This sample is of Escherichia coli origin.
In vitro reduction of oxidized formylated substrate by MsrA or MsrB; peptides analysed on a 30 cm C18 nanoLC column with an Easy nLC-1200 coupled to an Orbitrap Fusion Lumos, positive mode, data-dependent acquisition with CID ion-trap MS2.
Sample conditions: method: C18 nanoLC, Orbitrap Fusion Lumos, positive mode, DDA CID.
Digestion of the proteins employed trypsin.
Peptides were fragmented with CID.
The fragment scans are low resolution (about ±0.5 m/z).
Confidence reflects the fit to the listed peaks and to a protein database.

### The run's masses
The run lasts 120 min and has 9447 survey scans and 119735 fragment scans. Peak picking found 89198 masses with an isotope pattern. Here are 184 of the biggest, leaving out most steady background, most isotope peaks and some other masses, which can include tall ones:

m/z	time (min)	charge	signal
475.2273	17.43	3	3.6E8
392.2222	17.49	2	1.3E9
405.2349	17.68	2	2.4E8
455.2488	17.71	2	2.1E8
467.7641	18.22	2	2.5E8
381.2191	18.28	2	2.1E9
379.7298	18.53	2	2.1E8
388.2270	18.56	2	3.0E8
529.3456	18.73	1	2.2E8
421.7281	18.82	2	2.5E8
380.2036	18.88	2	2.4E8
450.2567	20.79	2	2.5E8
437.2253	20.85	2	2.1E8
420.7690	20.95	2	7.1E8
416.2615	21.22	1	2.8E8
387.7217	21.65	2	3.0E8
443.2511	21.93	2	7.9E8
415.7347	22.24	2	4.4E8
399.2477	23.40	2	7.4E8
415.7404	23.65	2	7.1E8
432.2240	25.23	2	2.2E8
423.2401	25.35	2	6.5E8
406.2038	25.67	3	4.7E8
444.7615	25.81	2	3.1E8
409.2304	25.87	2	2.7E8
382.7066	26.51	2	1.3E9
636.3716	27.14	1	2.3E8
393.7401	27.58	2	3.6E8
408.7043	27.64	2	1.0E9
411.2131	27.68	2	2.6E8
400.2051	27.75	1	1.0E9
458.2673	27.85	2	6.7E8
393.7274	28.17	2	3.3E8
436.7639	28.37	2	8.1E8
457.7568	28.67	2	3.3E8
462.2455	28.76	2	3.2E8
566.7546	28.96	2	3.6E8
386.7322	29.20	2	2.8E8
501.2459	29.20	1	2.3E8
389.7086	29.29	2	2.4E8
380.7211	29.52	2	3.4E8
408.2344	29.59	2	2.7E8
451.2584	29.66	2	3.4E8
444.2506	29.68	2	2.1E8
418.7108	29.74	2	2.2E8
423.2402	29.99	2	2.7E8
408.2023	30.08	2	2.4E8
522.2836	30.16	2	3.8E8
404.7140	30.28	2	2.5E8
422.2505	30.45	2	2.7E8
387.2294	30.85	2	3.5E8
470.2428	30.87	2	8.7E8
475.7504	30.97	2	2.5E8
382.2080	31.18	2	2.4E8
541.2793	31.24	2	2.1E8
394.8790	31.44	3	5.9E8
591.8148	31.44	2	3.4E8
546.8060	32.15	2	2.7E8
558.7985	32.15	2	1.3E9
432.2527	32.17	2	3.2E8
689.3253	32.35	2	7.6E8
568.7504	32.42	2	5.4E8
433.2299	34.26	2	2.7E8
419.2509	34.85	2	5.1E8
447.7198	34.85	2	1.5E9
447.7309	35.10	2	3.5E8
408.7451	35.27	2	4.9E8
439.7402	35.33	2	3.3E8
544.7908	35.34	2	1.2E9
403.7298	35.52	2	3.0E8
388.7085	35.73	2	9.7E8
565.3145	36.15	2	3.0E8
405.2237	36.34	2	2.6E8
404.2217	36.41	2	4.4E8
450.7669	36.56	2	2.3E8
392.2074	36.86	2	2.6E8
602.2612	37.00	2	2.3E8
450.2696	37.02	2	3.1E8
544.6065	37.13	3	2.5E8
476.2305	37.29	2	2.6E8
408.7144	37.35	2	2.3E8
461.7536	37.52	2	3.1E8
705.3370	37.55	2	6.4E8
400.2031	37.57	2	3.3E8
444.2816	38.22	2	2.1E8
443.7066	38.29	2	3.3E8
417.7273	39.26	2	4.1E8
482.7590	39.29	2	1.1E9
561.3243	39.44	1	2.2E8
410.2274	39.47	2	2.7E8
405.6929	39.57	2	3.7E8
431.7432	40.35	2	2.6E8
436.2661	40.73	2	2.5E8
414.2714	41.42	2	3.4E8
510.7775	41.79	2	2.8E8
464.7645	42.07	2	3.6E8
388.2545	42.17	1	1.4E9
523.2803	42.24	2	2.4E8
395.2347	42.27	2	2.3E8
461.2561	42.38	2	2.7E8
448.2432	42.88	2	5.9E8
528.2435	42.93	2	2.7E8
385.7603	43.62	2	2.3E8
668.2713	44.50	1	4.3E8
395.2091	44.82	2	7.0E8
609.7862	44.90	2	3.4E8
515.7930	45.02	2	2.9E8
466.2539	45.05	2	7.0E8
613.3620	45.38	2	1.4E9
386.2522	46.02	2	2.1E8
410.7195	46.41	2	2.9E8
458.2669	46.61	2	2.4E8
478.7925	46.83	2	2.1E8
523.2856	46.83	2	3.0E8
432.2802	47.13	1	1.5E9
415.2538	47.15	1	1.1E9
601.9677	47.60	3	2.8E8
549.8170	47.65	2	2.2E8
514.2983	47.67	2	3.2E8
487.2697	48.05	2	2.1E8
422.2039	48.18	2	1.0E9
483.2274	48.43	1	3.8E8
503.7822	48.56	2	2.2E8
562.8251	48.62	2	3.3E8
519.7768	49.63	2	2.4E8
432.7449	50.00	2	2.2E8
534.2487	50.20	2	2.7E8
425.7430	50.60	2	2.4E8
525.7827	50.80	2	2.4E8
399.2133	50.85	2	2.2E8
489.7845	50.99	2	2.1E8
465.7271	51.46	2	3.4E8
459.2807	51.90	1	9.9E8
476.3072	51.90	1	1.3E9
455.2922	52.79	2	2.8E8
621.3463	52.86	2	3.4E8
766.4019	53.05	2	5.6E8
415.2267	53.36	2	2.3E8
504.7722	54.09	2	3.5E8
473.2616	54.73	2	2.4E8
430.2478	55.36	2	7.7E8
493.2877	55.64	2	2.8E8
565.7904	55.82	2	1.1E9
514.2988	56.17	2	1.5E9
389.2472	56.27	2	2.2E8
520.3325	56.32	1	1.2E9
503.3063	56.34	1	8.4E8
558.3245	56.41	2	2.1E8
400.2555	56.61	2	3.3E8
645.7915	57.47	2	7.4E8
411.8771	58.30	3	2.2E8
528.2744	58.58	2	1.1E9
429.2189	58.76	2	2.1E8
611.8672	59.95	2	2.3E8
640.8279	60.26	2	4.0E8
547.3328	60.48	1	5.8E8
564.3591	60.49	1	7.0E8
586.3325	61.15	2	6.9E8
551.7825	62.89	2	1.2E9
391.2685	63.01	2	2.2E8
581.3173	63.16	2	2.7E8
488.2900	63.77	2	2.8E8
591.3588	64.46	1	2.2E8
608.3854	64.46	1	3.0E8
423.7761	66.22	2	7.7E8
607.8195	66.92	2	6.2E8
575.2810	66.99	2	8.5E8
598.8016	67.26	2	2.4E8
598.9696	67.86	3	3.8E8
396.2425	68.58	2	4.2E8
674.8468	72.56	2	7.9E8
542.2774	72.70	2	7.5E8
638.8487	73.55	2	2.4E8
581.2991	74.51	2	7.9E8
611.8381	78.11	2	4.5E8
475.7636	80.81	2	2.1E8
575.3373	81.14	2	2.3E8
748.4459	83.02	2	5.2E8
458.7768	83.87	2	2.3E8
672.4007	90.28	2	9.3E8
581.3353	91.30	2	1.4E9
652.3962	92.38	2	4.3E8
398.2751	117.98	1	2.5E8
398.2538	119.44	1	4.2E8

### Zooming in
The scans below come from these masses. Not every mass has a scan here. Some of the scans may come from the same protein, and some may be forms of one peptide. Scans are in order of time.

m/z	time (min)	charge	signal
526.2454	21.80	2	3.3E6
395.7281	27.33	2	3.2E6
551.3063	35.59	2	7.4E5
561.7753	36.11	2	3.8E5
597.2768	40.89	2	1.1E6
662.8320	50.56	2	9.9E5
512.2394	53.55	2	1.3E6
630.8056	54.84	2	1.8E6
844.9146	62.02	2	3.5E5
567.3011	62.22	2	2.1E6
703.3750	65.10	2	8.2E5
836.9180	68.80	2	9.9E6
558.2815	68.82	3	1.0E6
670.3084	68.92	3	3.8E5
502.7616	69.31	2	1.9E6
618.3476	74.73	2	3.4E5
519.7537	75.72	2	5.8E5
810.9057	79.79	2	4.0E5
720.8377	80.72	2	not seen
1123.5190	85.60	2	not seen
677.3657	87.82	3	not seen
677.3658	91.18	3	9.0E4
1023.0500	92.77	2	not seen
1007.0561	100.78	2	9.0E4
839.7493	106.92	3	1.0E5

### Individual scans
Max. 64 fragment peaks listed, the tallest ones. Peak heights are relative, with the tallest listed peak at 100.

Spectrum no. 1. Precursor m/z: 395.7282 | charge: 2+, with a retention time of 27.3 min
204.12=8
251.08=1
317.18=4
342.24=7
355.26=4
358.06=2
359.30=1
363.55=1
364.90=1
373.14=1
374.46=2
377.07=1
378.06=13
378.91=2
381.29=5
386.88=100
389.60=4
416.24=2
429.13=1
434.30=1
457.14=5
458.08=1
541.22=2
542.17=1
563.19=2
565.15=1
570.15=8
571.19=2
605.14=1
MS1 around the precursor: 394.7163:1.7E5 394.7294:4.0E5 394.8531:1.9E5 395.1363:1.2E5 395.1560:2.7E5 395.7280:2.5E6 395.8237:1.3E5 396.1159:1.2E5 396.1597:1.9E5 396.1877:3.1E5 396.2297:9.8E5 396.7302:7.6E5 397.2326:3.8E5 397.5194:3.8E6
Top candidate: QVM(ox)VIGK (0.99)
What each peak is:
204.12=8 y2+
251.08=1 none
317.18=4 y3+
342.24=7 none
355.26=4 none
358.06=2 b3-NH3+
359.30=1 none
363.55=1 none
364.90=1 none
373.14=1 none
374.46=2 none
377.07=1 none
378.06=13 none
378.91=2 none
381.29=5 none
386.88=100 precursor-H2O++
389.60=4 none
416.24=2 none
429.13=1 none
434.30=1 none
457.14=5 b4-NH3+
458.08=1 b4-NH3+ isotope
541.22=2 none
542.17=1 none
563.19=2 none
565.15=1 none
570.15=8 b5-NH3+
571.19=2 b5-NH3+ isotope
605.14=1 none

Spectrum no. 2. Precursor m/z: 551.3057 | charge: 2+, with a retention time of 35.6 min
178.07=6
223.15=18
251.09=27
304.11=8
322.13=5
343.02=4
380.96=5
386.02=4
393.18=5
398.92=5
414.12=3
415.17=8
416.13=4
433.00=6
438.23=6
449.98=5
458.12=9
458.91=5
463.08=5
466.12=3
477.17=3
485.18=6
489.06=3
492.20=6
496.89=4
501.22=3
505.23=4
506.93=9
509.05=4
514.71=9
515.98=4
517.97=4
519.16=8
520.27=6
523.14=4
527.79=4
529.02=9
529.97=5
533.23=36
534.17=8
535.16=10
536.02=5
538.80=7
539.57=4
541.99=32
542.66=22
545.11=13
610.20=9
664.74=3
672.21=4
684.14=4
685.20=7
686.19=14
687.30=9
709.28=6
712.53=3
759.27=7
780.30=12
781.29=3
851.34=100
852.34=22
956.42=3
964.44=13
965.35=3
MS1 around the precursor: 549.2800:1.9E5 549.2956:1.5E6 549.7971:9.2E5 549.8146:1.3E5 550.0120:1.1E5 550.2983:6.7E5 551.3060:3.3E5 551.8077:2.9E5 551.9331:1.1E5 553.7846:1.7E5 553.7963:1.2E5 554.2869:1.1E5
Top candidate: HIAAVTFTNK (0.99)
What each peak is:
178.07=6 none
223.15=18 a2+
251.09=27 b2+
304.11=8 b3-H2O+
322.13=5 b3+
343.02=4 none
380.96=5 none
386.02=4 none
393.18=5 b4+
398.92=5 none
414.12=3 none
415.17=8 none
416.13=4 none
433.00=6 none
438.23=6 none
449.98=5 none
458.12=9 none
458.91=5 none
463.08=5 none
466.12=3 none
477.17=3 none
485.18=6 none
489.06=3 none
492.20=6 b5+
496.89=4 none
501.22=3 none
505.23=4 none
506.93=9 none
509.05=4 y4+
514.71=9 none
515.98=4 none
517.97=4 none
519.16=8 none
520.27=6 none
523.14=4 none
527.79=4 none
529.02=9 none
529.97=5 none
533.23=36 none
534.17=8 none
535.16=10 none
536.02=5 none
538.80=7 none
539.57=4 none
541.99=32 precursor-H2O++
542.66=22 none
545.11=13 none
610.20=9 y5+
664.74=3 none
672.21=4 none
684.14=4 none
685.20=7 none
686.19=14 none
687.30=9 none
709.28=6 y6+
712.53=3 none
759.27=7 none
780.30=12 y7+
781.29=3 y7+ isotope
851.34=100 y8+
852.34=22 y8+ isotope
956.42=3 none
964.44=13 y9+
965.35=3 y9+ isotope

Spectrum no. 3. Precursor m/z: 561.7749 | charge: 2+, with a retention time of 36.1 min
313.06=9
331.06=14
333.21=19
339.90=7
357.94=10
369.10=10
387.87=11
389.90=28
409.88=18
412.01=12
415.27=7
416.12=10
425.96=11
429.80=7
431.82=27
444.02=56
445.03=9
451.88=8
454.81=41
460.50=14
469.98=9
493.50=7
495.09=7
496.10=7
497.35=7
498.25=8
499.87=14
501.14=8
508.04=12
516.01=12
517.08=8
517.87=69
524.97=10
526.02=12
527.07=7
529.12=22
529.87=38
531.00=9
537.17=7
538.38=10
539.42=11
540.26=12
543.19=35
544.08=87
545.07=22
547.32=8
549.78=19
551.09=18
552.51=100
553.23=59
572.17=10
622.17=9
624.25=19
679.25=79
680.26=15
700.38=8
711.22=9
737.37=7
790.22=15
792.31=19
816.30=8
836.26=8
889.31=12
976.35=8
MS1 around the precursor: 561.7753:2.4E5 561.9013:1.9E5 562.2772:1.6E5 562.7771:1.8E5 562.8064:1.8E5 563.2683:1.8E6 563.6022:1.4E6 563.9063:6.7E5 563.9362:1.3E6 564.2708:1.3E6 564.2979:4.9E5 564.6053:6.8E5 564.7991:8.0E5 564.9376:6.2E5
Top candidate: DSQIGAW(diox)VSK (0.90)
What each peak is:
313.06=9 b3-H2O+
331.06=14 b3+
333.21=19 y3+
339.90=7 none
357.94=10 none
369.10=10 none
387.87=11 none
389.90=28 none
409.88=18 none
412.01=12 none
415.27=7 none
416.12=10 a4+
425.96=11 none
429.80=7 none
431.82=27 none
444.02=56 b4+
445.03=9 b4+ isotope
451.88=8 none
454.81=41 none
460.50=14 none
469.98=9 none
493.50=7 none
495.09=7 none
496.10=7 none
497.35=7 none
498.25=8 none
499.87=14 none
501.14=8 b5+
508.04=12 none
516.01=12 none
517.08=8 none
517.87=69 none
524.97=10 none
526.02=12 none
527.07=7 none
529.12=22 none
529.87=38 none
531.00=9 none
537.17=7 none
538.38=10 none
539.42=11 none
540.26=12 none
543.19=35 none
544.08=87 none
545.07=22 none
547.32=8 none
549.78=19 none
551.09=18 y4+
552.51=100 precursor-H2O++
553.23=59 none
572.17=10 b6+
622.17=9 y5+
624.25=19 none
679.25=79 y6+
680.26=15 y6+ isotope
700.38=8 none
711.22=9 none
737.37=7 none
790.22=15 b7+
792.31=19 y7+
816.30=8 none
836.26=8 none
889.31=12 b8+
976.35=8 b9+

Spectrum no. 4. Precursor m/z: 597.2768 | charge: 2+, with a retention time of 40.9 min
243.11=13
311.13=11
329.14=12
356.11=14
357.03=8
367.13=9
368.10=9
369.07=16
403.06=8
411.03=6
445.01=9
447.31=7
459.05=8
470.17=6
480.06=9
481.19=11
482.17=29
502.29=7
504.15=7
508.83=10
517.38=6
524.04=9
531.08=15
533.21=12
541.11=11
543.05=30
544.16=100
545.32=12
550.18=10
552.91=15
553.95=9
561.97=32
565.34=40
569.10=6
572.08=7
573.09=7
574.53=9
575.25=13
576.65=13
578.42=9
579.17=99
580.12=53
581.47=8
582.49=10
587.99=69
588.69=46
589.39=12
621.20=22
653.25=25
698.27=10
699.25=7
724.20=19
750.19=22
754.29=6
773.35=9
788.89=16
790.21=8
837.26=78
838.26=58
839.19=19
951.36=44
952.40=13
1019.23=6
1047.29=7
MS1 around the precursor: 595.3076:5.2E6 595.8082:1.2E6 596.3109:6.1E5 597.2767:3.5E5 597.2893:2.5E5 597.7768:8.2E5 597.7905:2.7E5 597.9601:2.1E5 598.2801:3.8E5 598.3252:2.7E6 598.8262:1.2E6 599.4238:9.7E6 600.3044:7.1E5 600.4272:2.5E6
Top candidate: AN(deam)GLSEAM(ox)LDR (0.90)
What each peak is:
243.11=13 none
311.13=11 y5++
329.14=12 a4+
356.11=14 none
357.03=8 none
367.13=9 none
368.10=9 none
369.07=16 none
403.06=8 y3+
411.03=6 none
445.01=9 none
447.31=7 none
459.05=8 none
470.17=6 none
480.06=9 none
481.19=11 none
482.17=29 none
502.29=7 none
504.15=7 y9++
508.83=10 none
517.38=6 none
524.04=9 none
531.08=15 none
533.21=12 y4-NH3+
541.11=11 none
543.05=30 none
544.16=100 none
545.32=12 none
550.18=10 y4+
552.91=15 none
553.95=9 none
561.97=32 y10++
565.34=40 none
569.10=6 none
572.08=7 none
573.09=7 none
574.53=9 none
575.25=13 none
576.65=13 none
578.42=9 none
579.17=99 none
580.12=53 none
581.47=8 none
582.49=10 none
587.99=69 precursor-H2O++
588.69=46 none
589.39=12 none
621.20=22 y5+
653.25=25 none
698.27=10 none
699.25=7 none
724.20=19 none
750.19=22 y6+
754.29=6 none
773.35=9 b8-H2O+
788.89=16 none
790.21=8 none
837.26=78 y7+
838.26=58 none
839.19=19 none
951.36=44 none
952.40=13 none
1019.23=6 b10+
1047.29=7 none

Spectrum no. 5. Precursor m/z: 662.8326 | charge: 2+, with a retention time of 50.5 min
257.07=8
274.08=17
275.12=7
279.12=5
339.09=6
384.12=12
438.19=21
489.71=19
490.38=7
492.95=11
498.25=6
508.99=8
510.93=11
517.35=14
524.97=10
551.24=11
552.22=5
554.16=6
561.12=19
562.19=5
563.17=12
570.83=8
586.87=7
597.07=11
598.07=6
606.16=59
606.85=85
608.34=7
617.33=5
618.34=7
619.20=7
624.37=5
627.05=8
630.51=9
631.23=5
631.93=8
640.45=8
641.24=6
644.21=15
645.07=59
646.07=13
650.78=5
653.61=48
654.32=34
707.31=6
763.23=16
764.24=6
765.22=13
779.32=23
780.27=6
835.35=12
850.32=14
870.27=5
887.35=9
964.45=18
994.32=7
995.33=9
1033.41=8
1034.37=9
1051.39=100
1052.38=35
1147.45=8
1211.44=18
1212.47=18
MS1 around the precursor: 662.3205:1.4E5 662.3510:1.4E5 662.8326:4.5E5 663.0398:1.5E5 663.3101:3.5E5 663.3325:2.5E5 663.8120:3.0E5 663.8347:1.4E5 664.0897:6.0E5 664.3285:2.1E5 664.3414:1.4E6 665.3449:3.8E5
Top candidate: IC(cam)SNADLIYGAK (0.99)
What each peak is:
257.07=8 y3-H2O+
274.08=17 b2+
275.12=7 y3+
279.12=5 none
339.09=6 none
384.12=12 none
438.19=21 y4+
489.71=19 none
490.38=7 none
492.95=11 none
498.25=6 none
508.99=8 none
510.93=11 none
517.35=14 y10-H2O++
524.97=10 none
551.24=11 y5+
552.22=5 y5+ isotope
554.16=6 none
561.12=19 none
562.19=5 none
563.17=12 none
570.83=8 none
586.87=7 none
597.07=11 none
598.07=6 none
606.16=59 y11++
606.85=85 none
608.34=7 none
617.33=5 none
618.34=7 none
619.20=7 none
624.37=5 none
627.05=8 none
630.51=9 none
631.23=5 none
631.93=8 none
640.45=8 none
641.24=6 none
644.21=15 b6-NH3+
645.07=59 none
646.07=13 none
650.78=5 none
653.61=48 precursor-H2O++
654.32=34 none
707.31=6 none
763.23=16 none
764.24=6 none
765.22=13 none
779.32=23 y7+
780.27=6 y7+ isotope
835.35=12 none
850.32=14 y8+
870.27=5 b8-NH3+
887.35=9 b8+
964.45=18 y9+
994.32=7 none
995.33=9 none
1033.41=8 b9-NH3+ or y10-H2O+
1034.37=9 y10-NH3+
1051.39=100 y10+
1052.38=35 y10+ isotope
1147.45=8 none
1211.44=18 y11+
1212.47=18 none

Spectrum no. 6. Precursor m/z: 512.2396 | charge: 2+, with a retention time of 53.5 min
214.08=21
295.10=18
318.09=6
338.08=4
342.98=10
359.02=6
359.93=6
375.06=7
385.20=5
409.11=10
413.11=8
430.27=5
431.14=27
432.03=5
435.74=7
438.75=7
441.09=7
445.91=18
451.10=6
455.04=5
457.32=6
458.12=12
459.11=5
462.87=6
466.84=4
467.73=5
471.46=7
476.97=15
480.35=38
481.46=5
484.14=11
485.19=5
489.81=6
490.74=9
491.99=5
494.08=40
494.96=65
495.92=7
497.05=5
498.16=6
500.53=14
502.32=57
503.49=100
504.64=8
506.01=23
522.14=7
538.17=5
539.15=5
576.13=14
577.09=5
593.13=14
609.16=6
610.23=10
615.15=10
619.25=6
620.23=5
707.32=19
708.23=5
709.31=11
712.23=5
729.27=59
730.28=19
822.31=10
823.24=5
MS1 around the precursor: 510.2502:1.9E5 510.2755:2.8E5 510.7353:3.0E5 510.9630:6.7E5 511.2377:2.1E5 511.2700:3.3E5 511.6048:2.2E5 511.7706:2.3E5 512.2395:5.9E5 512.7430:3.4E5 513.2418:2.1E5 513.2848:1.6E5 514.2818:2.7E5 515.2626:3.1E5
Top candidate: FM(ox)NLAFQH (0.99)
What each peak is:
214.08=21 none
295.10=18 b2+
318.09=6 none
338.08=4 none
342.98=10 none
359.02=6 none
359.93=6 none
375.06=7 none
385.20=5 none
409.11=10 b3+
413.11=8 y3-H2O+
430.27=5 none
431.14=27 y3+
432.03=5 y3+ isotope
435.74=7 none
438.75=7 none
441.09=7 none
445.91=18 none
451.10=6 none
455.04=5 none
457.32=6 none
458.12=12 none
459.11=5 none
462.87=6 none
466.84=4 none
467.73=5 none
471.46=7 none
476.97=15 none
480.35=38 none
481.46=5 none
484.14=11 y4-H2O+
485.19=5 none
489.81=6 none
490.74=9 none
491.99=5 none
494.08=40 none
494.96=65 none
495.92=7 none
497.05=5 none
498.16=6 none
500.53=14 none
502.32=57 y4+
503.49=100 precursor-H2O++
504.64=8 none
506.01=23 none
522.14=7 b4+
538.17=5 none
539.15=5 none
576.13=14 b5-NH3+
577.09=5 b5-NH3+ isotope
593.13=14 b5+
609.16=6 none
610.23=10 none
615.15=10 y5+
619.25=6 none
620.23=5 none
707.32=19 none
708.23=5 none
709.31=11 none
712.23=5 none
729.27=59 y6+
730.28=19 y6+ isotope
822.31=10 none
823.24=5 none

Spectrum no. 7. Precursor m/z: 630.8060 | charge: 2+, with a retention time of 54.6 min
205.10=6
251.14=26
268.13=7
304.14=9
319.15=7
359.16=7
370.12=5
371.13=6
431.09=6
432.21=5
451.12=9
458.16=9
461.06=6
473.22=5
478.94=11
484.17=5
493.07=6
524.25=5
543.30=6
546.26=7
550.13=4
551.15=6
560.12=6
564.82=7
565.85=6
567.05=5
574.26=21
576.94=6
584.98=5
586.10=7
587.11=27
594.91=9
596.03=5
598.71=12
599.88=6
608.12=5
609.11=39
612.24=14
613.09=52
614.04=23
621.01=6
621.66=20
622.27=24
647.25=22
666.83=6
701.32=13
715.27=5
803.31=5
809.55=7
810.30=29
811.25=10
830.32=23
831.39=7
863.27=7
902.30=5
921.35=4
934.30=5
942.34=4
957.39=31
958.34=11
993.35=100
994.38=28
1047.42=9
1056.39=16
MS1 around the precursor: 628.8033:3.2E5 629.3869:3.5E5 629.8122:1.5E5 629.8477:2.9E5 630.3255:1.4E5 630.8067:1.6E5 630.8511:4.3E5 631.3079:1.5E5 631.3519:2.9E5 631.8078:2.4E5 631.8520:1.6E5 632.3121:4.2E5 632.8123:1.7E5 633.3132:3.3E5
Top candidate: GM(ox)VFYTNLGSR (0.99)
What each peak is:
205.10=6 b2+
251.14=26 none
268.13=7 none
304.14=9 b3+
319.15=7 y3+
359.16=7 none
370.12=5 none
371.13=6 none
431.09=6 none
432.21=5 y4+
451.12=9 b4+
458.16=9 none
461.06=6 none
473.22=5 none
478.94=11 none
484.17=5 none
493.07=6 none
524.25=5 none
543.30=6 none
546.26=7 y5+
550.13=4 none
551.15=6 none
560.12=6 none
564.82=7 none
565.85=6 none
567.05=5 none
574.26=21 none
576.94=6 none
584.98=5 none
586.10=7 none
587.11=27 none
594.91=9 none
596.03=5 none
598.71=12 none
599.88=6 none
608.12=5 none
609.11=39 none
612.24=14 none
613.09=52 none
614.04=23 none
621.01=6 none
621.66=20 precursor-H2O++
622.27=24 none
647.25=22 y6+
666.83=6 none
701.32=13 none
715.27=5 b6+
803.31=5 none
809.55=7 none
810.30=29 y7+
811.25=10 none
830.32=23 none
831.39=7 none
863.27=7 none
902.30=5 none
921.35=4 none
934.30=5 none
942.34=4 b8+
957.39=31 y8+
958.34=11 y8+ isotope
993.35=100 none
994.38=28 none
1047.42=9 none
1056.39=16 y9+

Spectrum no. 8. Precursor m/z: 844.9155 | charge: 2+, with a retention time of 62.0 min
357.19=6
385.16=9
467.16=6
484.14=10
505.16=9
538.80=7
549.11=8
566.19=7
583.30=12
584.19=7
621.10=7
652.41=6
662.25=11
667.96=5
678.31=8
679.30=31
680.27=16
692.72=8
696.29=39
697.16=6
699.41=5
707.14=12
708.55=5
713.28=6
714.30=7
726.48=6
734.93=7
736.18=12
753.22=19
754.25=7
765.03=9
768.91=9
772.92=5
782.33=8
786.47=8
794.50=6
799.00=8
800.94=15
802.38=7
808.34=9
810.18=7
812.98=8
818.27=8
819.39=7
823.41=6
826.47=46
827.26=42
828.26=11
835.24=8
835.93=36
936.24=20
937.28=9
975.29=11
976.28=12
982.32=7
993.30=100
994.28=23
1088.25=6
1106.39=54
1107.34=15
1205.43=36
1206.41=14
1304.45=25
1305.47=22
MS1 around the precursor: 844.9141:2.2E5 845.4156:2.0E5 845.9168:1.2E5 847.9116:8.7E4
Top candidate: GNNVVVLGTQW(ox)GDEGK (0.85)
What each peak is:
357.19=6 a4+
385.16=9 b4+
467.16=6 b5-NH3+
484.14=10 b5+
505.16=9 y5+
538.80=7 none
549.11=8 none
566.19=7 b6-NH3+
583.30=12 b6+
584.19=7 none
621.10=7 none
652.41=6 none
662.25=11 none
667.96=5 none
678.31=8 b7-H2O+
679.30=31 b7-NH3+
680.27=16 b7-NH3+ isotope
692.72=8 none
696.29=39 b7+
697.16=6 b7+ isotope
699.41=5 none
707.14=12 y6+
708.55=5 none
713.28=6 none
714.30=7 none
726.48=6 none
734.93=7 none
736.18=12 b8-NH3+
753.22=19 b8+
754.25=7 b8+ isotope
765.03=9 none
768.91=9 none
772.92=5 none
782.33=8 none
786.47=8 none
794.50=6 none
799.00=8 none
800.94=15 none
802.38=7 none
808.34=9 none
810.18=7 none
812.98=8 none
818.27=8 y7-NH3+
819.39=7 none
823.41=6 none
826.47=46 none
827.26=42 none
828.26=11 none
835.24=8 y7+
835.93=36 precursor-H2O++
936.24=20 y8+
937.28=9 y8+ isotope
975.29=11 y9-H2O+
976.28=12 y9-NH3+
982.32=7 b10+
993.30=100 y9+
994.28=23 y9+ isotope
1088.25=6 none
1106.39=54 y10+
1107.34=15 y10+ isotope
1205.43=36 y11+
1206.41=14 y11+ isotope
1304.45=25 y12+
1305.47=22 y12+ isotope

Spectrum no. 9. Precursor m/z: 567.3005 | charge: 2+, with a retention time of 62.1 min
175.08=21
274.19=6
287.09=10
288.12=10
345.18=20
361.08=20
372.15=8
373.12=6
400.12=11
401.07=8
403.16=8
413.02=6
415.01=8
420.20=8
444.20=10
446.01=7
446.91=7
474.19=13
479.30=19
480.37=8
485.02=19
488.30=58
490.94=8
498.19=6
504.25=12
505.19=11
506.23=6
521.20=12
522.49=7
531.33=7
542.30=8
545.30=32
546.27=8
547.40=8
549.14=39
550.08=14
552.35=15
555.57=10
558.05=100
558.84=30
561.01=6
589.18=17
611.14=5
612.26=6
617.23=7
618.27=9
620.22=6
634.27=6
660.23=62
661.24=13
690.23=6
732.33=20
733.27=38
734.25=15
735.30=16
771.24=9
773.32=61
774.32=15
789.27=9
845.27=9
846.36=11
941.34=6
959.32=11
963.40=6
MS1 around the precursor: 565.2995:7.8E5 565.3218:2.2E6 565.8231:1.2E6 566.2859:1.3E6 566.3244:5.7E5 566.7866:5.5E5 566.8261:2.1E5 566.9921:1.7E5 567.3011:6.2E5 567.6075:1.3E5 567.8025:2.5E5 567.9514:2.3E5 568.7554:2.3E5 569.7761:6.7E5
Top candidate: TGW(ox)LDTVAVR (0.75)
What each peak is:
175.08=21 y1+
274.19=6 y2+
287.09=10 none
288.12=10 none
345.18=20 y3+
361.08=20 b3+
372.15=8 none
373.12=6 none
400.12=11 none
401.07=8 none
403.16=8 none
413.02=6 none
415.01=8 none
420.20=8 none
444.20=10 y4+
446.01=7 none
446.91=7 none
474.19=13 b4+
479.30=19 none
480.37=8 none
485.02=19 none
488.30=58 y8++
490.94=8 none
498.19=6 none
504.25=12 none
505.19=11 none
506.23=6 none
521.20=12 none
522.49=7 none
531.33=7 none
542.30=8 none
545.30=32 y5+
546.27=8 y5+ isotope
547.40=8 none
549.14=39 none
550.08=14 none
552.35=15 none
555.57=10 none
558.05=100 precursor-H2O++
558.84=30 none
561.01=6 none
589.18=17 b5+
611.14=5 none
612.26=6 none
617.23=7 none
618.27=9 none
620.22=6 none
634.27=6 none
660.23=62 y6+
661.24=13 y6+ isotope
690.23=6 b6+
732.33=20 none
733.27=38 none
734.25=15 none
735.30=16 none
771.24=9 b7-H2O+
773.32=61 y7+
774.32=15 y7+ isotope
789.27=9 b7+
845.27=9 none
846.36=11 none
941.34=6 b9-H2O+
959.32=11 b9+
963.40=6 none

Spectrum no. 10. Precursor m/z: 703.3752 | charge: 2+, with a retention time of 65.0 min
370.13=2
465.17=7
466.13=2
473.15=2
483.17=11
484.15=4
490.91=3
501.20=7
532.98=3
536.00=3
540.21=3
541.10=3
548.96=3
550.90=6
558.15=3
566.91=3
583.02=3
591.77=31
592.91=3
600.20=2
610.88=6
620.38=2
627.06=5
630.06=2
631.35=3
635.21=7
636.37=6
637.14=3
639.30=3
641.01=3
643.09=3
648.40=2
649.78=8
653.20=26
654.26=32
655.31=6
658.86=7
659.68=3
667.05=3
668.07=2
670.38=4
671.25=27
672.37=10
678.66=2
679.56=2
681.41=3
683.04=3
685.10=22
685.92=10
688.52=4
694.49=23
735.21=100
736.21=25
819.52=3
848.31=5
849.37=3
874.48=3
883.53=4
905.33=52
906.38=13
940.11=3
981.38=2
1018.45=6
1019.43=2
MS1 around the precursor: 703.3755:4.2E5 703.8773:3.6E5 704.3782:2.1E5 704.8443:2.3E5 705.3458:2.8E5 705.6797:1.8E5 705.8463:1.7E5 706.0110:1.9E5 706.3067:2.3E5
Top candidate: ANTTIGIPGTFSAR (0.90)
What each peak is:
370.13=2 b4-H2O+
465.17=7 none
466.13=2 none
473.15=2 a5+
483.17=11 b5-H2O+
484.15=4 none
490.91=3 none
501.20=7 b5+
532.98=3 none
536.00=3 none
540.21=3 b6-H2O+
541.10=3 none
548.96=3 none
550.90=6 none
558.15=3 b6+
566.91=3 none
583.02=3 none
591.77=31 none
592.91=3 none
600.20=2 none
610.88=6 none
620.38=2 none
627.06=5 none
630.06=2 none
631.35=3 none
635.21=7 none
636.37=6 none
637.14=3 none
639.30=3 none
641.01=3 none
643.09=3 none
648.40=2 none
649.78=8 none
653.20=26 b7-H2O+
654.26=32 b7-NH3+
655.31=6 b7-NH3+ isotope
658.86=7 none
659.68=3 none
667.05=3 none
668.07=2 none
670.38=4 none
671.25=27 b7+
672.37=10 b7+ isotope
678.66=2 none
679.56=2 none
681.41=3 none
683.04=3 none
685.10=22 none
685.92=10 none
688.52=4 none
694.49=23 precursor-H2O++
735.21=100 y7+
736.21=25 y7+ isotope
819.52=3 none
848.31=5 y8+
849.37=3 y8+ isotope
874.48=3 none
883.53=4 none
905.33=52 y9+
906.38=13 y9+ isotope
940.11=3 none
981.38=2 none
1018.45=6 y10+
1019.43=2 y10+ isotope

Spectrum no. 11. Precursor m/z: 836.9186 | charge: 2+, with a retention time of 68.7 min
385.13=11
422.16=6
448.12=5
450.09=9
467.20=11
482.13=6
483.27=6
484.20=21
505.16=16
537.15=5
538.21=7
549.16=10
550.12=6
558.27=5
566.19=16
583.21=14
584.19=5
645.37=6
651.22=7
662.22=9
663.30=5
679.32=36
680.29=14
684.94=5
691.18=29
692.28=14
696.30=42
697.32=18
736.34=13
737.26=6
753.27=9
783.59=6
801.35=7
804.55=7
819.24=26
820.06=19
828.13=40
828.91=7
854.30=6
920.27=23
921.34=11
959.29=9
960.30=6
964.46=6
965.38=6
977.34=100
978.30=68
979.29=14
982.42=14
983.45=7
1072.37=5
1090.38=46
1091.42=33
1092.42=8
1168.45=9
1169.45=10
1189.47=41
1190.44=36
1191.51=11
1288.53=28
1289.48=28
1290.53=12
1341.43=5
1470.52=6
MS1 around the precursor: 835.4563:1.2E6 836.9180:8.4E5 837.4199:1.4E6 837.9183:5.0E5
Against scan 8, the neutral mass is about 15.99 Da lighter. The peaks in common include scan 8's b4+, b5+, b6+, b7+, b8+, b10+ and y5+. Shifted by that mass: that scan's y6+ to 691.18, y7+ to 819.24, y8+ to 920.27, y9+ to 977.34, y10+ to 1090.38.
Top candidate: GNNVVVLGTQWGDEGK (0.99)
What each peak is:
385.13=11 b4+
422.16=6 none
448.12=5 y4+
450.09=9 none
467.20=11 b5-NH3+
482.13=6 none
483.27=6 none
484.20=21 b5+
505.16=16 y5+
537.15=5 none
538.21=7 none
549.16=10 none
550.12=6 none
558.27=5 none
566.19=16 b6-NH3+
583.21=14 b6+
584.19=5 b6+ isotope
645.37=6 none
651.22=7 none
662.22=9 none
663.30=5 none
679.32=36 b7-NH3+
680.29=14 b7-NH3+ isotope
684.94=5 none
691.18=29 y6+
692.28=14 y6+ isotope
696.30=42 b7+
697.32=18 b7+ isotope
736.34=13 b8-NH3+
737.26=6 b8-NH3+ isotope
753.27=9 b8+
783.59=6 none
801.35=7 y7-H2O+
804.55=7 none
819.24=26 y7+
820.06=19 none
828.13=40 precursor-H2O++
828.91=7 none
854.30=6 b9+
920.27=23 y8+
921.34=11 y8+ isotope
959.29=9 y9-H2O+
960.30=6 none
964.46=6 b10-H2O+
965.38=6 b10-NH3+
977.34=100 y9+
978.30=68 y9+ isotope
979.29=14 none
982.42=14 b10+
983.45=7 b10+ isotope
1072.37=5 y10-H2O+
1090.38=46 y10+
1091.42=33 y10+ isotope
1092.42=8 none
1168.45=9 b11+
1169.45=10 none
1189.47=41 y11+
1190.44=36 y11+ isotope
1191.51=11 none
1288.53=28 y12+
1289.48=28 y12+ isotope
1290.53=12 none
1341.43=5 none
1470.52=6 none

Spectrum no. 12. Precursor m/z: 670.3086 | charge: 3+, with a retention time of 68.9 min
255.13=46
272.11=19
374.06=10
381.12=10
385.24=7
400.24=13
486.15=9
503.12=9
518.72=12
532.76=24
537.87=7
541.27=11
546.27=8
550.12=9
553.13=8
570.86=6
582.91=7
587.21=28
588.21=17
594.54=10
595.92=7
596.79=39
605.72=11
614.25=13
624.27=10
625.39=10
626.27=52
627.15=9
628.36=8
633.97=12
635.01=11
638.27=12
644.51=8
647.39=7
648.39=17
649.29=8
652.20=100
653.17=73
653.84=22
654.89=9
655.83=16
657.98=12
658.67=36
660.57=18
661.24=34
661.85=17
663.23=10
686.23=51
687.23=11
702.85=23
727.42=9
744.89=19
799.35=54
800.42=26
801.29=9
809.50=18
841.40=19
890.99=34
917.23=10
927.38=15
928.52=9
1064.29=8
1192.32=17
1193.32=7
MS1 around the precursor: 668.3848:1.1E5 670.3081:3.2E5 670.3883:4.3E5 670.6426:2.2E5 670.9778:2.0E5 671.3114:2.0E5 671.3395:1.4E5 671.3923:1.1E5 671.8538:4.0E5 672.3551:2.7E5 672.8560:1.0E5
Top candidate: EVM(diox)EYHNFQLVNYYK (0.90)
What each peak is:
255.13=46 none
272.11=19 none
374.06=10 b3-H2O+
381.12=10 none
385.24=7 none
400.24=13 y6++
486.15=9 none
503.12=9 b4-H2O+
518.72=12 none
532.76=24 b8-H2O++
537.87=7 y8++
541.27=11 none
546.27=8 none
550.12=9 none
553.13=8 none
570.86=6 none
582.91=7 none
587.21=28 y4+
588.21=17 none
594.54=10 y13+++ or y9++
595.92=7 none
596.79=39 b9-H2O++
605.72=11 b9++
614.25=13 none
624.27=10 none
625.39=10 none
626.27=52 none
627.15=9 none
628.36=8 none
633.97=12 none
635.01=11 none
638.27=12 none
644.51=8 none
647.39=7 none
648.39=17 none
649.29=8 none
652.20=100 none
653.17=73 none
653.84=22 none
654.89=9 none
655.83=16 none
657.98=12 none
658.67=36 none
660.57=18 none
661.24=34 none
661.85=17 none
663.23=10 y10++
686.23=51 y5+
687.23=11 y5+ isotope
702.85=23 b11-H2O++
727.42=9 none
744.89=19 y11++
799.35=54 y6+
800.42=26 y6+ isotope
801.29=9 none
809.50=18 y12++
841.40=19 b13-H2O++
890.99=34 y13++
917.23=10 none
927.38=15 y7+
928.52=9 y7+ isotope
1064.29=8 b8-H2O+
1192.32=17 none
1193.32=7 none

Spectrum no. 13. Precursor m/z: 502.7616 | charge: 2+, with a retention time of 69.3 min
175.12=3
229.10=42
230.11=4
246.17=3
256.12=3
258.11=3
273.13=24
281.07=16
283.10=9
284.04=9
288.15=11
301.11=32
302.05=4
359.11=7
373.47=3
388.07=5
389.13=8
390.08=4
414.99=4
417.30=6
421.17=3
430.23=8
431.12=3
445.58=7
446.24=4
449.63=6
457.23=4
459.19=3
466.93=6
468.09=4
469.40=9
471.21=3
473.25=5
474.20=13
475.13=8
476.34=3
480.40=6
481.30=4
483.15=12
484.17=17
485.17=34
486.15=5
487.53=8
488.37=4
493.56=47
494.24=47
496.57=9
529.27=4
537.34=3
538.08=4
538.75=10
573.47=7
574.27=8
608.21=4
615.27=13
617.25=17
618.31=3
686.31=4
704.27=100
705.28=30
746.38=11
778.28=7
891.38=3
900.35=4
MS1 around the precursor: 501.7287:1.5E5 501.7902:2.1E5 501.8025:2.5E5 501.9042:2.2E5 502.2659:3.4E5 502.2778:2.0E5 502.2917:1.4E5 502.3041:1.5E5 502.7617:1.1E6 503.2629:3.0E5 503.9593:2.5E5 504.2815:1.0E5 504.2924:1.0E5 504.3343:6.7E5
Top candidate: NWSISELR (0.99)
What each peak is:
175.12=3 y1+
229.10=42 none
230.11=4 none
246.17=3 none
256.12=3 none
258.11=3 none
273.13=24 a2+
281.07=16 none
283.10=9 b2-H2O+
284.04=9 none
288.15=11 y2+
301.11=32 b2+
302.05=4 none
359.11=7 none
373.47=3 none
388.07=5 b3+
389.13=8 none
390.08=4 none
414.99=4 none
417.30=6 y3+
421.17=3 none
430.23=8 none
431.12=3 none
445.58=7 none
446.24=4 none
449.63=6 none
457.23=4 none
459.19=3 none
466.93=6 none
468.09=4 none
469.40=9 none
471.21=3 none
473.25=5 none
474.20=13 none
475.13=8 none
476.34=3 none
480.40=6 none
481.30=4 none
483.15=12 b4-H2O+
484.17=17 b4-NH3+
485.17=34 none
486.15=5 none
487.53=8 none
488.37=4 none
493.56=47 precursor-H2O++
494.24=47 none
496.57=9 none
529.27=4 none
537.34=3 none
538.08=4 none
538.75=10 none
573.47=7 none
574.27=8 none
608.21=4 none
615.27=13 none
617.25=17 y5+
618.31=3 y5+ isotope
686.31=4 y6-H2O+
704.27=100 y6+
705.28=30 y6+ isotope
746.38=11 none
778.28=7 none
891.38=3 none
900.35=4 none

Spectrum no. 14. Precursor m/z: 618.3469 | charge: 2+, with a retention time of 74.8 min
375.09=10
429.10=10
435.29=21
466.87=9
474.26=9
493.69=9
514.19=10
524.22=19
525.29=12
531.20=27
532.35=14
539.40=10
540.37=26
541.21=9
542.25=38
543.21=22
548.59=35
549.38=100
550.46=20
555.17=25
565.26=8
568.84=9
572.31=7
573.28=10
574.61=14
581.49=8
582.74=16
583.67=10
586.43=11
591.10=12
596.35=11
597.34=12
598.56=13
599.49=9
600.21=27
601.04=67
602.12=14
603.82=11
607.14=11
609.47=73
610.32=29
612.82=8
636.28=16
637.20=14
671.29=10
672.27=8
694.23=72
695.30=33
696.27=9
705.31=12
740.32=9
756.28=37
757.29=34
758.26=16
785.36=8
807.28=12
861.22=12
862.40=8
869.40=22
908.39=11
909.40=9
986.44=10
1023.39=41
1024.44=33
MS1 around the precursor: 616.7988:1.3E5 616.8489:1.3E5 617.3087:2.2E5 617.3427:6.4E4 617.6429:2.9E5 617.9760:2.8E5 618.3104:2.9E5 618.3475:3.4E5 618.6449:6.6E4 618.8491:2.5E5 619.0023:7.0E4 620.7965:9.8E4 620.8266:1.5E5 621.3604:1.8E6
Top candidate: VLDTIYGVIDK (0.99)
What each peak is:
375.09=10 y3+
429.10=10 b4+
435.29=21 none
466.87=9 none
474.26=9 y4+
493.69=9 none
514.19=10 none
524.22=19 b5-H2O+
525.29=12 none
531.20=27 y5+
532.35=14 none
539.40=10 none
540.37=26 none
541.21=9 none
542.25=38 b5+
543.21=22 none
548.59=35 none
549.38=100 none
550.46=20 none
555.17=25 none
565.26=8 none
568.84=9 y10++
572.31=7 none
573.28=10 none
574.61=14 none
581.49=8 none
582.74=16 none
583.67=10 none
586.43=11 none
591.10=12 none
596.35=11 none
597.34=12 none
598.56=13 none
599.49=9 none
600.21=27 none
601.04=67 none
602.12=14 none
603.82=11 none
607.14=11 none
609.47=73 precursor-H2O++
610.32=29 none
612.82=8 none
636.28=16 none
637.20=14 none
671.29=10 none
672.27=8 none
694.23=72 y6+
695.30=33 y6+ isotope
696.27=9 none
705.31=12 b6+
740.32=9 none
756.28=37 none
757.29=34 none
758.26=16 none
785.36=8 none
807.28=12 y7+
861.22=12 b8+
862.40=8 b8+ isotope
869.40=22 none
908.39=11 y8+
909.40=9 none
986.44=10 none
1023.39=41 y9+
1024.44=33 y9+ isotope

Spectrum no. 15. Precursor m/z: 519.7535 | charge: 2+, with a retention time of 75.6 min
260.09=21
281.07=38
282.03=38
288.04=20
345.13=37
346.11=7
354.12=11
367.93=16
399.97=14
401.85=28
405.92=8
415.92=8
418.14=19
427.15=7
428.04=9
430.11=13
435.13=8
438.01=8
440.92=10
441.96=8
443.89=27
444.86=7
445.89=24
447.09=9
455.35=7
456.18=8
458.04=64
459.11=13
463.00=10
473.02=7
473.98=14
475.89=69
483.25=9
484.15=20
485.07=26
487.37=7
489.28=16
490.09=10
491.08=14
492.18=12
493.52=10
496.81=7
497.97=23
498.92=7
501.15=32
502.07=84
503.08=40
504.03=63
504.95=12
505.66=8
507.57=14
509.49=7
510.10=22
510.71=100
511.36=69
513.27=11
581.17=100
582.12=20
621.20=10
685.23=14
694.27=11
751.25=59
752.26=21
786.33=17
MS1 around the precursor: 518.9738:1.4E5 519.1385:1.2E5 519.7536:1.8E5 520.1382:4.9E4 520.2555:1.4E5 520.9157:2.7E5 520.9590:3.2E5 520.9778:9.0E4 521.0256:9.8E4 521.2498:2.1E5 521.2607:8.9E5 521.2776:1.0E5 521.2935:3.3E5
Top candidate: not identified

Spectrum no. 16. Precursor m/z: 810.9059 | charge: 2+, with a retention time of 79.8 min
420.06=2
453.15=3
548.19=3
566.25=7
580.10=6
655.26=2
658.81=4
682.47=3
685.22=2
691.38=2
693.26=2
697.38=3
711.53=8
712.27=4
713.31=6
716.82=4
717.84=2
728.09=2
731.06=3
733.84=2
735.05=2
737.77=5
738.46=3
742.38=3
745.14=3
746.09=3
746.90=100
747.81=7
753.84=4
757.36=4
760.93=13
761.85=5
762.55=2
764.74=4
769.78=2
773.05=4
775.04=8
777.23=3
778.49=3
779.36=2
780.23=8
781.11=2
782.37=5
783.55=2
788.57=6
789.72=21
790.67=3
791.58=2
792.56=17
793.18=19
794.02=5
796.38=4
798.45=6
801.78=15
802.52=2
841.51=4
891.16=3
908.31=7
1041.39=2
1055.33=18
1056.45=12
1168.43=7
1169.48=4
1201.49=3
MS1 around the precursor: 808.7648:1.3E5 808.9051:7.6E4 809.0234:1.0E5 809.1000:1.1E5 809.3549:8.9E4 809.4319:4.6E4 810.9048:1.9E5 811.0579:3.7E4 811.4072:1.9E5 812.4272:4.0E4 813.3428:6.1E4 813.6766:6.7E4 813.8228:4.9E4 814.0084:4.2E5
Top candidate: GAPGGLIFQSIC(cam)GSEK (0.99)
What each peak is:
420.06=2 y4+
453.15=3 b6+
548.19=3 b7-H2O+
566.25=7 b7+
580.10=6 y5+
655.26=2 none
658.81=4 none
682.47=3 none
685.22=2 none
691.38=2 none
693.26=2 y6+
697.38=3 none
711.53=8 none
712.27=4 none
713.31=6 b8+
716.82=4 none
717.84=2 none
728.09=2 none
731.06=3 none
733.84=2 none
735.05=2 none
737.77=5 none
738.46=3 none
742.38=3 none
745.14=3 none
746.09=3 none
746.90=100 y14++
747.81=7 none
753.84=4 none
757.36=4 none
760.93=13 none
761.85=5 none
762.55=2 none
764.74=4 none
769.78=2 none
773.05=4 none
775.04=8 none
777.23=3 none
778.49=3 none
779.36=2 none
780.23=8 y7+
781.11=2 y7+ isotope
782.37=5 none
783.55=2 none
788.57=6 none
789.72=21 none
790.67=3 none
791.58=2 none
792.56=17 none
793.18=19 none
794.02=5 none
796.38=4 none
798.45=6 none
801.78=15 precursor-H2O++
802.52=2 none
841.51=4 none
891.16=3 none
908.31=7 y8+
1041.39=2 b11+
1055.33=18 y9+
1056.45=12 y9+ isotope
1168.43=7 y10+
1169.48=4 y10+ isotope
1201.49=3 b12+

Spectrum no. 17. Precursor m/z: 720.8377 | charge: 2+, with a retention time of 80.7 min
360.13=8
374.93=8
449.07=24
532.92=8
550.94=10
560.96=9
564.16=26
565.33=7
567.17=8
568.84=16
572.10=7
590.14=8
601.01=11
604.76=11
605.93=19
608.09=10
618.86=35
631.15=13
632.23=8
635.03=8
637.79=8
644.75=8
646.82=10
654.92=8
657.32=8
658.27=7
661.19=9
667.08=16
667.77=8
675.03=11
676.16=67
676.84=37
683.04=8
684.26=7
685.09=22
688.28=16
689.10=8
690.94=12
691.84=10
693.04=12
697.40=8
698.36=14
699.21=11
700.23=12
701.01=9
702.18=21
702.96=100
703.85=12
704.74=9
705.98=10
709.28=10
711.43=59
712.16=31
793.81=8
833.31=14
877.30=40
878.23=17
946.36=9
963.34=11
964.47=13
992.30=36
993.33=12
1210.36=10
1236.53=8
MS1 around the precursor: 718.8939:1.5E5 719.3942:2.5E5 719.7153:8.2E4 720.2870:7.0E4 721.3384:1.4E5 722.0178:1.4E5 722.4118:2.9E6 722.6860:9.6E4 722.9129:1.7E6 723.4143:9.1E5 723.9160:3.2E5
Top candidate: TETM(diox)ILRDPFDA (0.90)
What each peak is:
360.13=8 none
374.93=8 none
449.07=24 y4+
532.92=8 none
550.94=10 none
560.96=9 none
564.16=26 y5+
565.33=7 y5+ isotope
567.17=8 none
568.84=16 none
572.10=7 none
590.14=8 b5-H2O+
601.01=11 none
604.76=11 none
605.93=19 y10++
608.09=10 b5+
618.86=35 b10++
631.15=13 none
632.23=8 none
635.03=8 none
637.79=8 none
644.75=8 none
646.82=10 none
654.92=8 none
657.32=8 none
658.27=7 none
661.19=9 none
667.08=16 none
667.77=8 none
675.03=11 none
676.16=67 b11++
676.84=37 none
683.04=8 none
684.26=7 none
685.09=22 none
688.28=16 none
689.10=8 none
690.94=12 none
691.84=10 none
693.04=12 none
697.40=8 none
698.36=14 none
699.21=11 none
700.23=12 none
701.01=9 none
702.18=21 y6-H2O+
702.96=100 none
703.85=12 none
704.74=9 none
705.98=10 none
709.28=10 none
711.43=59 precursor-H2O++
712.16=31 none
793.81=8 none
833.31=14 y7+
877.30=40 b7+
878.23=17 b7+ isotope
946.36=9 y8+
963.34=11 none
964.47=13 none
992.30=36 b8+
993.33=12 b8+ isotope
1210.36=10 y10+
1236.53=8 b10+

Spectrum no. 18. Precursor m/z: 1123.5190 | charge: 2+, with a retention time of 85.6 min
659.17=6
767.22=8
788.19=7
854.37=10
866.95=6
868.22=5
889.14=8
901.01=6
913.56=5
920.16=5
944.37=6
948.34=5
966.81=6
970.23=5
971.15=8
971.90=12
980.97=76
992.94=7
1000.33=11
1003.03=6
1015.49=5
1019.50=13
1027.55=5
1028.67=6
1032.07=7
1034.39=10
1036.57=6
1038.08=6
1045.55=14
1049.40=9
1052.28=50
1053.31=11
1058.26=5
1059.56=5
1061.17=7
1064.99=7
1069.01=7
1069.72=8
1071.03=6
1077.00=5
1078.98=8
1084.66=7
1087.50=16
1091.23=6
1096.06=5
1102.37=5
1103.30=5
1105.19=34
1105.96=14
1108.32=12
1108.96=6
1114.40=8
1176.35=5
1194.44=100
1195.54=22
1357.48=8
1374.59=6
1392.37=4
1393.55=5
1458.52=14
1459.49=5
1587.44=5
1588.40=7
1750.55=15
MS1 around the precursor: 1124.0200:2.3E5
Top candidate: GVEPIYETM(diox)PGWSESTFGVK (0.40)
What each peak is:
659.17=6 b6+
767.22=8 y7+
788.19=7 b7+
854.37=10 y8+
866.95=6 none
868.22=5 none
889.14=8 b8+
901.01=6 none
913.56=5 none
920.16=5 none
944.37=6 none
948.34=5 none
966.81=6 none
970.23=5 none
971.15=8 none
971.90=12 y17-H2O++
980.97=76 y17++
992.94=7 none
1000.33=11 none
1003.03=6 none
1015.49=5 none
1019.50=13 none
1027.55=5 none
1028.67=6 none
1032.07=7 none
1034.39=10 b9-H2O+
1036.57=6 none
1038.08=6 none
1045.55=14 y18++
1049.40=9 none
1052.28=50 b9+
1053.31=11 b9+ isotope
1058.26=5 none
1059.56=5 none
1061.17=7 none
1064.99=7 none
1069.01=7 none
1069.72=8 none
1071.03=6 none
1077.00=5 none
1078.98=8 none
1084.66=7 none
1087.50=16 none
1091.23=6 none
1096.06=5 none
1102.37=5 none
1103.30=5 none
1105.19=34 none
1105.96=14 none
1108.32=12 none
1108.96=6 none
1114.40=8 precursor-H2O++
1176.35=5 y11-H2O+
1194.44=100 y11+
1195.54=22 y11+ isotope
1357.48=8 y12+
1374.59=6 b12-H2O+
1392.37=4 b12+
1393.55=5 none
1458.52=14 y13+
1459.49=5 y13+ isotope
1587.44=5 none
1588.40=7 none
1750.55=15 y15+

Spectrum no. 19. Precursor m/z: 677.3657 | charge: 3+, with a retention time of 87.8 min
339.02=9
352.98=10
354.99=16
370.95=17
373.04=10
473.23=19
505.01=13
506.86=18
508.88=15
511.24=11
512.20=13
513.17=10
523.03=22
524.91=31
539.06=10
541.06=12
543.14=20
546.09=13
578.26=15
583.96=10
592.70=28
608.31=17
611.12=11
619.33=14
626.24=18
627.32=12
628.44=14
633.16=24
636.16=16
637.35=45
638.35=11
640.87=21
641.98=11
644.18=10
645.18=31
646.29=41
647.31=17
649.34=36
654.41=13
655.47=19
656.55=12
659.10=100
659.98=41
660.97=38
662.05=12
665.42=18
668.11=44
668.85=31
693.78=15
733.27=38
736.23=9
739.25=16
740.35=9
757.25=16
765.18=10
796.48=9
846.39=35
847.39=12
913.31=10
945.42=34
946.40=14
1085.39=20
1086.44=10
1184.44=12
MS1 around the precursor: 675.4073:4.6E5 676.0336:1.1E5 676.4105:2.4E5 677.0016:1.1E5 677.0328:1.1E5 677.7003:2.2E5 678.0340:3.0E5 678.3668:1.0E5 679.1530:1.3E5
Top candidate: ENVTSIIGN(deam)GVVLSPAALM(ox)K (0.90)
What each peak is:
339.02=9 none
352.98=10 none
354.99=16 none
370.95=17 none
373.04=10 none
473.23=19 y9++
505.01=13 none
506.86=18 none
508.88=15 none
511.24=11 none
512.20=13 none
513.17=10 none
523.03=22 y10++
524.91=31 none
539.06=10 none
541.06=12 none
543.14=20 b11++
546.09=13 none
578.26=15 none
583.96=10 none
592.70=28 b12++
608.31=17 none
611.12=11 none
619.33=14 none
626.24=18 b6-H2O+
627.32=12 none
628.44=14 none
633.16=24 none
636.16=16 none
637.35=45 y13++
638.35=11 none
640.87=21 none
641.98=11 none
644.18=10 b6+
645.18=31 none
646.29=41 y6+
647.31=17 y6+ isotope
649.34=36 b13++
654.41=13 none
655.47=19 none
656.55=12 none
659.10=100 none
659.98=41 none
660.97=38 none
662.05=12 none
665.42=18 none
668.11=44 none
668.85=31 none
693.78=15 y14++
733.27=38 y7+
736.23=9 none
739.25=16 none
740.35=9 none
757.25=16 b7+
765.18=10 none
796.48=9 none
846.39=35 y8+
847.39=12 y8+ isotope
913.31=10 none
945.42=34 y9+
946.40=14 y9+ isotope
1085.39=20 b11+
1086.44=10 b11+ isotope
1184.44=12 b12+

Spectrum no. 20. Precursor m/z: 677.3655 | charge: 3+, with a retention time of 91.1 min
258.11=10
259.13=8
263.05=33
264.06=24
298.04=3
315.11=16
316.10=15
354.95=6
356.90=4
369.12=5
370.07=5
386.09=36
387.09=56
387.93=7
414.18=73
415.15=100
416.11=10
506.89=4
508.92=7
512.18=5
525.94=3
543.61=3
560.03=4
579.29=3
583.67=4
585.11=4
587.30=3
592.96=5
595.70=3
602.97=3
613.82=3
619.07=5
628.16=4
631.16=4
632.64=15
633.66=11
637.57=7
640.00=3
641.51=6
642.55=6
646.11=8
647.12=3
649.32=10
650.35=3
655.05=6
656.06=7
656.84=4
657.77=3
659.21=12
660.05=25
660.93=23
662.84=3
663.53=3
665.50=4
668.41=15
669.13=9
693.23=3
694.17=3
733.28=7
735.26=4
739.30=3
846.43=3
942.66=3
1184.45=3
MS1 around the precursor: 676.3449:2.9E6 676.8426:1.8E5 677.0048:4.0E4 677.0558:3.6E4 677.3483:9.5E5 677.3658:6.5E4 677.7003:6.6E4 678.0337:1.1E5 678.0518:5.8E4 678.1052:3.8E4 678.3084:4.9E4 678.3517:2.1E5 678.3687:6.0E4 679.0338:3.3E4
Top candidate: unknown

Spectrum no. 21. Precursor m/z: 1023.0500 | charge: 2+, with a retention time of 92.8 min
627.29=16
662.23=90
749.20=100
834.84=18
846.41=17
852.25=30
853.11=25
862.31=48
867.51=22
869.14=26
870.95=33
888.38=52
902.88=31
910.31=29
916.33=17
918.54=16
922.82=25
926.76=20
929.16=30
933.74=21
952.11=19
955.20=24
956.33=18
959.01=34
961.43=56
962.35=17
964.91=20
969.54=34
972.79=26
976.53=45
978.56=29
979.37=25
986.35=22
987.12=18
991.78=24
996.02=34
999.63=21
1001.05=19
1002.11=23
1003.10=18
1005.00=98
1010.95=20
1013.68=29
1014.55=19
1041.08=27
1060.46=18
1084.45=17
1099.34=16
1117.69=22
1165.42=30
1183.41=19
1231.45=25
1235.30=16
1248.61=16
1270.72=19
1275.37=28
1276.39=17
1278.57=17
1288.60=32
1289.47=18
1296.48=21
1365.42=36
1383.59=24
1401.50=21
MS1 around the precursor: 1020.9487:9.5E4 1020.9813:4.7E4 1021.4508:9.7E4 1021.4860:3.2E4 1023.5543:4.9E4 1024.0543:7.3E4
Top candidate: ENVTSIIGNGVVLSPAALM(diox)K (0.80)
What each peak is:
627.29=16 none
662.23=90 y6+
749.20=100 y7+
834.84=18 none
846.41=17 none
852.25=30 none
853.11=25 none
862.31=48 y8+
867.51=22 none
869.14=26 none
870.95=33 none
888.38=52 none
902.88=31 none
910.31=29 b9-H2O+
916.33=17 none
918.54=16 none
922.82=25 none
926.76=20 none
929.16=30 none
933.74=21 none
952.11=19 none
955.20=24 none
956.33=18 none
959.01=34 none
961.43=56 y9+
962.35=17 y9+ isotope
964.91=20 none
969.54=34 none
972.79=26 none
976.53=45 none
978.56=29 none
979.37=25 none
986.35=22 none
987.12=18 none
991.78=24 none
996.02=34 none
999.63=21 none
1001.05=19 none
1002.11=23 none
1003.10=18 none
1005.00=98 none
1010.95=20 none
1013.68=29 none
1014.55=19 none
1041.08=27 none
1060.46=18 y10+
1084.45=17 b11+
1099.34=16 none
1117.69=22 none
1165.42=30 none
1183.41=19 none
1231.45=25 y12+
1235.30=16 none
1248.61=16 none
1270.72=19 none
1275.37=28 none
1276.39=17 none
1278.57=17 b13-H2O+
1288.60=32 y13+
1289.47=18 y13+ isotope
1296.48=21 none
1365.42=36 none
1383.59=24 b14+
1401.50=21 none

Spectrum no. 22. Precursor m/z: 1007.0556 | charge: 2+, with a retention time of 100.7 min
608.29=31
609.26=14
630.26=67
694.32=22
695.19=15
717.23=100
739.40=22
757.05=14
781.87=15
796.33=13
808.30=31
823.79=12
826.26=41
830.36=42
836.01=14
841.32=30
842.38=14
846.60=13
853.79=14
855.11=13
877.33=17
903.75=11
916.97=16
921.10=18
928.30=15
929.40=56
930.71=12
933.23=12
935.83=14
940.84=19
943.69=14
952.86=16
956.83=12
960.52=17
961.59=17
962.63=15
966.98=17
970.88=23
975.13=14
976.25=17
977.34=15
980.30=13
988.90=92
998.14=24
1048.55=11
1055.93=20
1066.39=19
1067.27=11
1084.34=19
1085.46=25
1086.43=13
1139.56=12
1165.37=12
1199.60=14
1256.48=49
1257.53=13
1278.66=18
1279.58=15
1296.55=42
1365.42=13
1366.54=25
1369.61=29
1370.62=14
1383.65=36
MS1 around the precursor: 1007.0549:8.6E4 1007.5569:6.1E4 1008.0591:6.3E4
Top candidate: ENVTSIIGNGVVLSPAALMK (0.90)
What each peak is:
608.29=31 none
609.26=14 none
630.26=67 y6+
694.32=22 none
695.19=15 none
717.23=100 y7+
739.40=22 none
757.05=14 none
781.87=15 none
796.33=13 b8-H2O+
808.30=31 none
823.79=12 none
826.26=41 none
830.36=42 y8+
836.01=14 y17++
841.32=30 none
842.38=14 none
846.60=13 none
853.79=14 none
855.11=13 none
877.33=17 none
903.75=11 none
916.97=16 none
921.10=18 none
928.30=15 b9+
929.40=56 y9+
930.71=12 none
933.23=12 none
935.83=14 none
940.84=19 none
943.69=14 none
952.86=16 none
956.83=12 none
960.52=17 none
961.59=17 none
962.63=15 none
966.98=17 none
970.88=23 none
975.13=14 none
976.25=17 none
977.34=15 none
980.30=13 none
988.90=92 none
998.14=24 precursor-H2O++
1048.55=11 none
1055.93=20 none
1066.39=19 b11-H2O+
1067.27=11 b11-H2O+ isotope
1084.34=19 b11+
1085.46=25 y11+
1086.43=13 y11+ isotope
1139.56=12 none
1165.37=12 none
1199.60=14 y12+
1256.48=49 y13+
1257.53=13 y13+ isotope
1278.66=18 none
1279.58=15 none
1296.55=42 b13+
1365.42=13 none
1366.54=25 b14-NH3+
1369.61=29 y14+
1370.62=14 y14+ isotope
1383.65=36 b14+

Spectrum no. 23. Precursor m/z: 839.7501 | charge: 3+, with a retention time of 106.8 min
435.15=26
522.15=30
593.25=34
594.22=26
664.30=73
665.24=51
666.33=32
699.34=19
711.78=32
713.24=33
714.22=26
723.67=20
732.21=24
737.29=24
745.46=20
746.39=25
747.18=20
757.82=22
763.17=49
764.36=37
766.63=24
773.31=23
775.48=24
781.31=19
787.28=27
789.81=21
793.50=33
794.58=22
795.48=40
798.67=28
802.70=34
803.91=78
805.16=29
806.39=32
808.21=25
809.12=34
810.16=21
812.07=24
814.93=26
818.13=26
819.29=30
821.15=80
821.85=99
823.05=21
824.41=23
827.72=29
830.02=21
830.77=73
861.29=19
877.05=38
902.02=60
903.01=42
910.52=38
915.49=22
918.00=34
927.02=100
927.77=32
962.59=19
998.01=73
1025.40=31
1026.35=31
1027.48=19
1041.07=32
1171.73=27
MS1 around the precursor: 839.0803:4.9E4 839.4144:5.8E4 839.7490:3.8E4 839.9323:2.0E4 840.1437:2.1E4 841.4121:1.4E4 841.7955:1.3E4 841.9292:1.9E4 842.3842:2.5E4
Top candidate: unknown

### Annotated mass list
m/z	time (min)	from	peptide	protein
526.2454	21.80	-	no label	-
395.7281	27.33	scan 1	QVM(ox)VIGK	pdxH
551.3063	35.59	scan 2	HIAAVTFTNK	rep
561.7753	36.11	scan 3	DSQIGAW(diox)VSK	pdxH
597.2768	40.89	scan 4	AN(deam)GLSEAM(ox)LDR	proA
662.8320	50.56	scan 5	IC(cam)SNADLIYGAK	eutB
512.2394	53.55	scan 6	FM(ox)NLAFQH	yecA
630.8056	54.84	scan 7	GM(ox)VFYTNLGSR	pdxH
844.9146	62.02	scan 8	GNNVVVLGTQW(ox)GDEGK	purA
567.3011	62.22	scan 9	TGW(ox)LDTVAVR (uncertain)	purA, if the peptide is right
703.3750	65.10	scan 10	ANTTIGIPGTFSAR	eutB
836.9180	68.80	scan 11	GNNVVVLGTQWGDEGK	purA
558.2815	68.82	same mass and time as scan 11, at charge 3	GNNVVVLGTQWGDEGK	purA
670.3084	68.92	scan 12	EVM(diox)EYHNFQLVNYYK	purA
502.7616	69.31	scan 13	NWSISELR	eutB
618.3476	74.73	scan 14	VLDTIYGVIDK	eutB
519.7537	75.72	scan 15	no label	-
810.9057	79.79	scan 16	GAPGGLIFQSIC(cam)GSEK	eutB
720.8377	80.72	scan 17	TETM(diox)ILRDPFDA	purA
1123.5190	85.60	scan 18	GVEPIYETM(diox)PGWSESTFGVK (only a guess)	purA, if the peptide is right
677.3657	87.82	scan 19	ENVTSIIGN(deam)GVVLSPAALM(ox)K	purA
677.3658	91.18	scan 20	no label	-
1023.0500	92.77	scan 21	ENVTSIIGNGVVLSPAALM(diox)K (uncertain)	purA, if the peptide is right
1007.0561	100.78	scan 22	ENVTSIIGNGVVLSPAALMK	purA
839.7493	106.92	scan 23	no label	-

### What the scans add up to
- Scans 1, 3 and 7: 3 peptides of Pyridoxine/pyridoxamine 5'-phosphate oxidase (pdxH, P0AFI7). These scans cover residues 78-88, 111-117 and 136-145 of its 218 residues.
- Scans 5, 10, 13, 14 and 16: 5 peptides of Ethanolamine ammonia-lyase large subunit (eutB, P0AEJ7). These scans cover residues 90-97, 128-139, 147-160, 205-215 and 238-253 of its 453 residues.
- Scans 8, 11, 12, 17, 19 and 22: 4 peptides of Adenylosuccinate synthetase (purA, P0A7D6). These scans cover residues 2-17, 63-82, 164-178 and 421-432 of its 432 residues. Scans 9, 18 and 21 may belong here too.